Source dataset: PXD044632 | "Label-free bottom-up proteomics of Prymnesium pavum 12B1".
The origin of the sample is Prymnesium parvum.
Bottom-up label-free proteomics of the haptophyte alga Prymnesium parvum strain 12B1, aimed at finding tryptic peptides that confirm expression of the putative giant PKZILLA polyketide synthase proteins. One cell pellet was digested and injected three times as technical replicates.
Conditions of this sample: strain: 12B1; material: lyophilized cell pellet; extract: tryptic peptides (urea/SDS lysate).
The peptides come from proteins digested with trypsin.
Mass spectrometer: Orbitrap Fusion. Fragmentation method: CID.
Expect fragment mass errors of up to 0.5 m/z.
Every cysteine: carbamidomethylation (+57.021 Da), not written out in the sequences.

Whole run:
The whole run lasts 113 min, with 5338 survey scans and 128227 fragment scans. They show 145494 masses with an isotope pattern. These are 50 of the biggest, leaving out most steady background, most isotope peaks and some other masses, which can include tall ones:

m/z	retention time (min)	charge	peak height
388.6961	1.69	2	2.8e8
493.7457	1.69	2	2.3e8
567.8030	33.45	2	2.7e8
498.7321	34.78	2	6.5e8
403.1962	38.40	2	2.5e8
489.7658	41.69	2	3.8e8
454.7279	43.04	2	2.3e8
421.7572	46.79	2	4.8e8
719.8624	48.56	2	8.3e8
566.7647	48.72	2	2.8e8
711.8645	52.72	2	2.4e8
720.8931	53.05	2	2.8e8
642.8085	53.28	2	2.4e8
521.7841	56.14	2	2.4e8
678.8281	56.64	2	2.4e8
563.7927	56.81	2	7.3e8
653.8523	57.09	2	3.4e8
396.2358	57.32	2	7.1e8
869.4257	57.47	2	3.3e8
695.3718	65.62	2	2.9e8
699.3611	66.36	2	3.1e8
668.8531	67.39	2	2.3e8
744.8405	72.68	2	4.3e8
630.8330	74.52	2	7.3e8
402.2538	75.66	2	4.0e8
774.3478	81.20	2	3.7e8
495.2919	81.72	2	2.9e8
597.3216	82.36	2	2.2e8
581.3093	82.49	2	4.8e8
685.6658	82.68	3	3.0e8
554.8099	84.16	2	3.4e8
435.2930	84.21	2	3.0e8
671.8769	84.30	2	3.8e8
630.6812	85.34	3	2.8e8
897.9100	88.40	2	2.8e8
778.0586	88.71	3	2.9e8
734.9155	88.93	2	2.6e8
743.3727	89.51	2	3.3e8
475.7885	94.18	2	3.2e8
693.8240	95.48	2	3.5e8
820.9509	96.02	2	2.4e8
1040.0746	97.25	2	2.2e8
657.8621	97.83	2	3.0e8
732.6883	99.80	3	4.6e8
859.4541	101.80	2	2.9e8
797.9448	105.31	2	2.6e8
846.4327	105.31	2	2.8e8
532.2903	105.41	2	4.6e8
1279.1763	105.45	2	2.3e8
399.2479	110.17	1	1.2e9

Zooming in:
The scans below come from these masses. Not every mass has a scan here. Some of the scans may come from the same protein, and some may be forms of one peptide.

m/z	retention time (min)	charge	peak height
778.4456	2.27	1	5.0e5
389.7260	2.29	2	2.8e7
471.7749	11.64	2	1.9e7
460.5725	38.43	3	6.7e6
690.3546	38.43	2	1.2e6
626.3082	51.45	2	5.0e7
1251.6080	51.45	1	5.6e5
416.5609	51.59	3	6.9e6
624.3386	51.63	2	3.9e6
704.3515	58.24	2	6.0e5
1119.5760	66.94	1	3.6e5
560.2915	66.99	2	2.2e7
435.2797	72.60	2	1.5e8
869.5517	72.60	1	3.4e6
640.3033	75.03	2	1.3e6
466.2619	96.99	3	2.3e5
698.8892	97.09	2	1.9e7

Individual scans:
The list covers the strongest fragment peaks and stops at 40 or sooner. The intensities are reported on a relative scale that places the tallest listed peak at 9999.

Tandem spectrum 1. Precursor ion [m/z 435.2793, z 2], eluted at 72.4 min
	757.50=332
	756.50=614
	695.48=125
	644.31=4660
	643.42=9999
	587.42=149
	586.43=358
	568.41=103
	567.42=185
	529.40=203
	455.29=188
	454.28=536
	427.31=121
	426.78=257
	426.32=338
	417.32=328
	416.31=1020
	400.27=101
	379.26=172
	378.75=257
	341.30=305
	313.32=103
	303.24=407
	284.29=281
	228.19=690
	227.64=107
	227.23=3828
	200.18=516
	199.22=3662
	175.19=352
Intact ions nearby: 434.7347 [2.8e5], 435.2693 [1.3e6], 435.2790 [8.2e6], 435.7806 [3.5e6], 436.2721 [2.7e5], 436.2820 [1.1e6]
Suggested sequence: ILGGLLQR, probability 99%
From: F-ATPase gamma subunit (AB1Y20_023323, A0AB34JGA5)
Ion assignments: 175.19 (y1), 199.22 (a2), 227.23 (b2), 284.29 (b3), 303.24 (y2), 341.30 (b4), 378.75 (y7^2+), 416.31 (y3), 417.32 (y3 iso1), 454.28 (b5), 455.29 (b5 iso1), 529.40 (y4), 567.42 (b6), 586.43 (y5), 587.42 (y5 iso1), 643.42 (y6), 644.31 (y6 iso1), 695.48 (b7), 756.50 (y7), 757.50 (y7 iso1)

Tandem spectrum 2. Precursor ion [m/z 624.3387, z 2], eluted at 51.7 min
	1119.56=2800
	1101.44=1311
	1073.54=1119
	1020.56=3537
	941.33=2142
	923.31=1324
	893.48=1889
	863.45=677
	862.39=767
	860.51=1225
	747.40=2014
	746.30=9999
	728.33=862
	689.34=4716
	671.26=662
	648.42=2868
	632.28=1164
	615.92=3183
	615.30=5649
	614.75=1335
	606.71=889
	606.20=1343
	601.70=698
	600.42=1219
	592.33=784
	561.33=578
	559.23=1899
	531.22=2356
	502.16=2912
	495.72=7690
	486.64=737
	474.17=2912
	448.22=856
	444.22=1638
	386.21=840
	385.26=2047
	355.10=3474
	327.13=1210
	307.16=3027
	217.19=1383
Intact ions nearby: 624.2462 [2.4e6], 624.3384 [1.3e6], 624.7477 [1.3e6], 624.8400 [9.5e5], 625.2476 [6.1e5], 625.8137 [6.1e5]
Suggested sequence: KVCLVSITGDR, probability 99%
From: F-ATPase gamma subunit (AB1Y20_023323, A0AB34JGA5)
Ion assignments: 448.22 (y4), 561.33 (y5), 600.42 (b5), 615.30 (parent-18^2+), 648.42 (y6), 747.40 (y7), 860.51 (y8), 1020.56 (y9), 1073.54 (b10), 1119.56 (y10)

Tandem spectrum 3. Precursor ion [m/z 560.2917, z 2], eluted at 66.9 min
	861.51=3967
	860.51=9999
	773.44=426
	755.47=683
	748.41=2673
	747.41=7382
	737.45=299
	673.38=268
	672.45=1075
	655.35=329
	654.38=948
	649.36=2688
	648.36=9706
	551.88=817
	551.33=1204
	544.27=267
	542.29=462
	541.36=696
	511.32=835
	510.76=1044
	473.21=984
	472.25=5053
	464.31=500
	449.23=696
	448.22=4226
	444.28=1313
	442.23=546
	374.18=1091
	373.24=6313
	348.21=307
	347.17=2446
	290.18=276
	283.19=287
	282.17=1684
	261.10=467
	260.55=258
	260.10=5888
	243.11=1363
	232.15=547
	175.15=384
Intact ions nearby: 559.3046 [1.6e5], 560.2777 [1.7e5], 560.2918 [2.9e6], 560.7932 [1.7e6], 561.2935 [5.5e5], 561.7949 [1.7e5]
Compared with scan 2, this peptide measures about 128.09 Da lighter. Shared peaks include scan 2's y4, y6, y7 and y8. Moved by the same mass: that scan's b5 to 472.25 (b4 here).
Suggested sequence: VCLVSITGDR, probability 99%
From: F-ATPase gamma subunit (AB1Y20_023323, A0AB34JGA5)
Ion assignments: 175.15 (y1), 232.15 (a2), 243.11 (b2-17), 260.10 (b2), 290.18 (y2), 347.17 (y3), 373.24 (b3), 374.18 (b3 iso1), 444.28 (a4), 448.22 (y4), 449.23 (y4 iso1), 472.25 (b4), 473.21 (b4 iso1), 510.76 (y9^2+), 541.36 (b5-18), 544.27 (y5-17), 551.33 (parent-18^2+), 648.36 (y6), 649.36 (y6 iso1), 654.38 (b6-18), 655.35 (b6-18 iso1), 672.45 (b6), 673.38 (b6 iso1), 747.41 (y7), 748.41 (y7 iso1), 755.47 (b7-18), 773.44 (b7), 860.51 (y8), 861.51 (y8 iso1)

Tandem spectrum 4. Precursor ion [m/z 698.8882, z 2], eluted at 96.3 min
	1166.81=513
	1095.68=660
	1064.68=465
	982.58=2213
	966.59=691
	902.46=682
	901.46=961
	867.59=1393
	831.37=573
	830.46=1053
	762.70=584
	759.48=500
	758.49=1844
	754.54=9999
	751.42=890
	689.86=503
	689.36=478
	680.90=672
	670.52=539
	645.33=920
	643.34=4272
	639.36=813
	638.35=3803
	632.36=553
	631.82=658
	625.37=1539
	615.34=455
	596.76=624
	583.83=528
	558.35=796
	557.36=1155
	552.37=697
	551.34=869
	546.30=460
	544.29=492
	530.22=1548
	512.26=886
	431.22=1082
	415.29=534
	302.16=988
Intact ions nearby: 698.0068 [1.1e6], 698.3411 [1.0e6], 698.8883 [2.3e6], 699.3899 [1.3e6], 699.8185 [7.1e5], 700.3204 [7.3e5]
Suggested sequence: TEALDIPLLQQR, probability 99%
From: F-ATPase gamma subunit (AB1Y20_023323, A0AB34JGA5)
Ion assignments: 302.16 (b3), 415.29 (b4), 431.22 (y3), 512.26 (b5-18), 530.22 (b5), 544.29 (y4), 583.83 (y10^2+), 615.34 (a6), 625.37 (b6-18), 643.34 (b6), 689.86 (parent-18^2+), 754.54 (y6), 867.59 (y7), 966.59 (b9), 982.58 (y8), 1095.68 (y9), 1166.81 (y10)

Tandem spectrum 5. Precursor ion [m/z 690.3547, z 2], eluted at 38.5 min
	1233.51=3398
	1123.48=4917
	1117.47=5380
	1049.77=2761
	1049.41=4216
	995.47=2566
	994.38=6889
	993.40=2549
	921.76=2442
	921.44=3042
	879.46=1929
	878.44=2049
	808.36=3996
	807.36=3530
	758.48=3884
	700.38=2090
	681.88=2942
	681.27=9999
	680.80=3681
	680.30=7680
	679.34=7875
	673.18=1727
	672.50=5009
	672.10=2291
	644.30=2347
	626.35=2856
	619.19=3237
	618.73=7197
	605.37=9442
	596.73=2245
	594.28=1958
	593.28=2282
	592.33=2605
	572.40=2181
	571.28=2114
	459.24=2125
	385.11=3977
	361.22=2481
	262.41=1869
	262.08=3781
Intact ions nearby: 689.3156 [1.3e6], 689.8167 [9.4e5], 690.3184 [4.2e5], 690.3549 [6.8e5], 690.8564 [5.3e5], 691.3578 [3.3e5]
Suggested sequence: GLCGAYNANAIKK, probability 99%
From: F-ATPase gamma subunit (AB1Y20_023323, A0AB34JGA5)
Ion assignments: 459.24 (b5 or y4), 605.37 (y11^2+), 644.30 (y6), 681.27 (parent-18^2+), 758.48 (y7), 807.36 (b8), 921.76 (y8), 1049.41 (y10), 1233.51 (b12)

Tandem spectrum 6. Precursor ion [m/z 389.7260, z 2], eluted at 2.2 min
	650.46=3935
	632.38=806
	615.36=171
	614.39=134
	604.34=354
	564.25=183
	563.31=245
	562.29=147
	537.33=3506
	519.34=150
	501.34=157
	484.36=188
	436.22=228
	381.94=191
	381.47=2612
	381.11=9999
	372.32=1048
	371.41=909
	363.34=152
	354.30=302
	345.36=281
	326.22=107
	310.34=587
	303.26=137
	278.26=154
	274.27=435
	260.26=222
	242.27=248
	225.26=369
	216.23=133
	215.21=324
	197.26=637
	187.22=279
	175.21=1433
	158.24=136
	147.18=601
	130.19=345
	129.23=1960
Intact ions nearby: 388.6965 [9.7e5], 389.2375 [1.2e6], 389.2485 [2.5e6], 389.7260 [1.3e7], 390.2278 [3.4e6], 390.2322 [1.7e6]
Suggested sequence: KITSAMK, probability 95%
From: F-ATPase gamma subunit (AB1Y20_023323, A0AB34JGA5)
Ion assignments: 129.23 (y1-18), 147.18 (y1), 225.26 (b2-17), 242.27 (b2), 278.26 (y2), 381.11 (parent-18^2+), 436.22 (y4), 501.34 (b5), 537.33 (y5), 604.34 (a6), 632.38 (b6), 650.46 (y6)

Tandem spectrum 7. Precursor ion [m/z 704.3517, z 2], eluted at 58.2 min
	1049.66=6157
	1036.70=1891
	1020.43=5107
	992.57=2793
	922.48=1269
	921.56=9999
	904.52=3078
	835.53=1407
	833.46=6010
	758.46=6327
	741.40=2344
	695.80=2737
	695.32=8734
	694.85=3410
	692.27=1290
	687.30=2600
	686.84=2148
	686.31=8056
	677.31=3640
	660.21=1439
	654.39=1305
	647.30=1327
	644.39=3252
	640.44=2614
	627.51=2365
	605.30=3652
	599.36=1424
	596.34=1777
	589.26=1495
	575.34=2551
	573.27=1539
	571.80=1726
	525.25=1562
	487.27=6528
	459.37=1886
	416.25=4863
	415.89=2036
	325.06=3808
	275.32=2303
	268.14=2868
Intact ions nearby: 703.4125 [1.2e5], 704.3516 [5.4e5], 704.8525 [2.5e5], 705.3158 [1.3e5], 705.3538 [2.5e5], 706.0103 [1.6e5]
Relative to scan 5, this peptide measures about 27.99 Da heavier. The peaks in common include scan 5's y6, y7, y8, y10 and y11^2+.
Suggested sequence: (+27.99)-GLCGAYNANAIKK, probability 90%
From: F-ATPase gamma subunit (AB1Y20_023323, A0AB34JGA5)
Ion assignments: 275.32 (y2), 416.25 (b4), 459.37 (y4), 487.27 (b5), 525.25 (y10^2+), 573.27 (y5), 605.30 (y11^2+), 627.51 (y6-17), 644.39 (y6), 695.32 (parent-18^2+), 741.40 (y7-17), 758.46 (y7), 921.56 (y8), 922.48 (y8 iso1), 992.57 (y9), 1020.43 (b10), 1049.66 (y10)

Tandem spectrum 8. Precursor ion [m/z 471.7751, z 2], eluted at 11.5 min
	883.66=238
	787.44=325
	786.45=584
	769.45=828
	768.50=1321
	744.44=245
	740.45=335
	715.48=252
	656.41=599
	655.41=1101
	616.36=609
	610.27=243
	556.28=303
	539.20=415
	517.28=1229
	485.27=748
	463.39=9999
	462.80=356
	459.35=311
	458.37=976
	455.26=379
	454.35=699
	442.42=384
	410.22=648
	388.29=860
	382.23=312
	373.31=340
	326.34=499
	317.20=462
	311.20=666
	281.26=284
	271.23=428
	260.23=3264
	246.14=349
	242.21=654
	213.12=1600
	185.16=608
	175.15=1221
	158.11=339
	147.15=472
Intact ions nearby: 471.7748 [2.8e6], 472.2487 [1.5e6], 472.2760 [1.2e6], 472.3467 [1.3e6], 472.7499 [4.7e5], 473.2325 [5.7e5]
Suggested sequence: RAQEAVLR, probability 99%
From: F-ATPase gamma subunit (AB1Y20_023323, A0AB34JGA5)
Ion assignments: 158.11 (y1-17), 175.15 (y1), 271.23 (y2-17), 458.37 (y4), 459.35 (y4 iso1), 462.80 (parent-18^2+), 485.27 (b4), 539.20 (b5-17), 556.28 (b5), 655.41 (b6), 656.41 (b6 iso1), 715.48 (y6), 740.45 (a7), 768.50 (b7), 786.45 (y7), 787.44 (y7 iso1)

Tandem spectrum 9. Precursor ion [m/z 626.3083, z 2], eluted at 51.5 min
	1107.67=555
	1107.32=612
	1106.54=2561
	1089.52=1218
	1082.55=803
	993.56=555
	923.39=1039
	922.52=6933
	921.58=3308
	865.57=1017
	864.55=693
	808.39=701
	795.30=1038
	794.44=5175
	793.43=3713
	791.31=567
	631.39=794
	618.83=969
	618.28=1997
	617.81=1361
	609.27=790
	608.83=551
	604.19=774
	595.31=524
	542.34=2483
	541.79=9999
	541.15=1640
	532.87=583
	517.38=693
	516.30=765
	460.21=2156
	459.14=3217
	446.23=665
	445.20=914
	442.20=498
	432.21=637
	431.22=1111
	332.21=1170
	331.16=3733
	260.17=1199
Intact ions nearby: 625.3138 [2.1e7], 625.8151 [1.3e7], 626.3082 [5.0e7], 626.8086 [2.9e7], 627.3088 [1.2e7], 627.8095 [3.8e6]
Relative to scan 5, this peptide measures about 128.09 Da lighter. Moved by the same mass, divided by the ion's charge: that scan's y6 to 516.30 (y5 here), y8 to 793.43 (y7 here), y10 to 921.58 (y9 here), y11^2+ to 541.15 (y10^2+ here).
Suggested sequence: GLCGAYNANAIK, probability 99%
From: F-ATPase gamma subunit (AB1Y20_023323, A0AB34JGA5)
Ion assignments: 260.17 (y2), 331.16 (b3 or y3), 431.22 (a5), 442.20 (b5-17), 445.20 (y4), 459.14 (b5), 516.30 (y5), 541.15 (y10^2+), 604.19 (b6-18), 618.28 (parent-17^2+), 793.43 (y7), 864.55 (y8), 921.58 (y9)

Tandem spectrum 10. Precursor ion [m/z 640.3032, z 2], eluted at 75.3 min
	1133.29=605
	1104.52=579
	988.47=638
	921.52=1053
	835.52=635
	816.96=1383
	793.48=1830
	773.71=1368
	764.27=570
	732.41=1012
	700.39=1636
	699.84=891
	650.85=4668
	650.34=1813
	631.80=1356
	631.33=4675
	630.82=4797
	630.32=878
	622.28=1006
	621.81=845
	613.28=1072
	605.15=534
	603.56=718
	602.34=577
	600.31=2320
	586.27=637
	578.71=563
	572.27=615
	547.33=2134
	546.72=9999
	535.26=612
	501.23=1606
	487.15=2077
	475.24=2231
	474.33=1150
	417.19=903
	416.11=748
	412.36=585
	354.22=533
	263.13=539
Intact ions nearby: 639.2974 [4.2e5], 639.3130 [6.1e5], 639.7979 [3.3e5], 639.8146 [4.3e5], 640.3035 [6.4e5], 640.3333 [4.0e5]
Against scan 9, the neutral mass is about 27.99 Da heavier. The peaks in common include scan 9's y7 and y9. Shifted by that mass: that scan's b5 to 487.15.
Suggested sequence: (+27.99)-GLCGAYNANAIK, probability 90%
From: F-ATPase gamma subunit (AB1Y20_023323, A0AB34JGA5)
Ion assignments: 416.11 (b4), 487.15 (b5), 613.28 (y6-17), 622.28 (a6), 630.32 (y6), 631.33 (parent-18^2+), 650.34 (b6), 764.27 (b7), 793.48 (y7), 835.52 (b8), 921.52 (y9), 1133.29 (b11)

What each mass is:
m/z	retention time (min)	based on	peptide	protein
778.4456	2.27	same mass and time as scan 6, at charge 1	KITSAMK	F-ATPase gamma subunit (A0AB34JGA5)
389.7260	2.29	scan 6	KITSAMK	F-ATPase gamma subunit (A0AB34JGA5)
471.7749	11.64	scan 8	RAQEAVLR	F-ATPase gamma subunit (A0AB34JGA5)
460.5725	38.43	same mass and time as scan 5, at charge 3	GLCGAYNANAIKK	F-ATPase gamma subunit (A0AB34JGA5)
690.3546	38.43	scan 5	GLCGAYNANAIKK	F-ATPase gamma subunit (A0AB34JGA5)
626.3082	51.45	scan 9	GLCGAYNANAIK	F-ATPase gamma subunit (A0AB34JGA5)
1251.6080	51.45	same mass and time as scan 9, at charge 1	GLCGAYNANAIK	F-ATPase gamma subunit (A0AB34JGA5)
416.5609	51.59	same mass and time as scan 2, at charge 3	KVCLVSITGDR	F-ATPase gamma subunit (A0AB34JGA5)
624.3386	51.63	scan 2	KVCLVSITGDR	F-ATPase gamma subunit (A0AB34JGA5)
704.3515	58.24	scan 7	(+27.99)-GLCGAYNANAIKK	F-ATPase gamma subunit (A0AB34JGA5)
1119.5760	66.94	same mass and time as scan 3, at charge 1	VCLVSITGDR	F-ATPase gamma subunit (A0AB34JGA5)
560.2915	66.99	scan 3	VCLVSITGDR	F-ATPase gamma subunit (A0AB34JGA5)
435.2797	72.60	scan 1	ILGGLLQR	F-ATPase gamma subunit (A0AB34JGA5)
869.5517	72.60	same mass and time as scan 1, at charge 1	ILGGLLQR	F-ATPase gamma subunit (A0AB34JGA5)
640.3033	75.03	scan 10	(+27.99)-GLCGAYNANAIK	F-ATPase gamma subunit (A0AB34JGA5)
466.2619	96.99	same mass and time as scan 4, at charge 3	TEALDIPLLQQR	F-ATPase gamma subunit (A0AB34JGA5)
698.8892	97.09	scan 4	TEALDIPLLQQR	F-ATPase gamma subunit (A0AB34JGA5)

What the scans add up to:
- Scans 1, 2, 3, 4, 5, 6, 7, 8, 9 and 10: 8 peptides of F-ATPase gamma subunit (AB1Y20_023323, A0AB34JGA5). These scans cover residues 83-89, 98-105, 116-123, 126-137 and 141-164 of its 380 residues.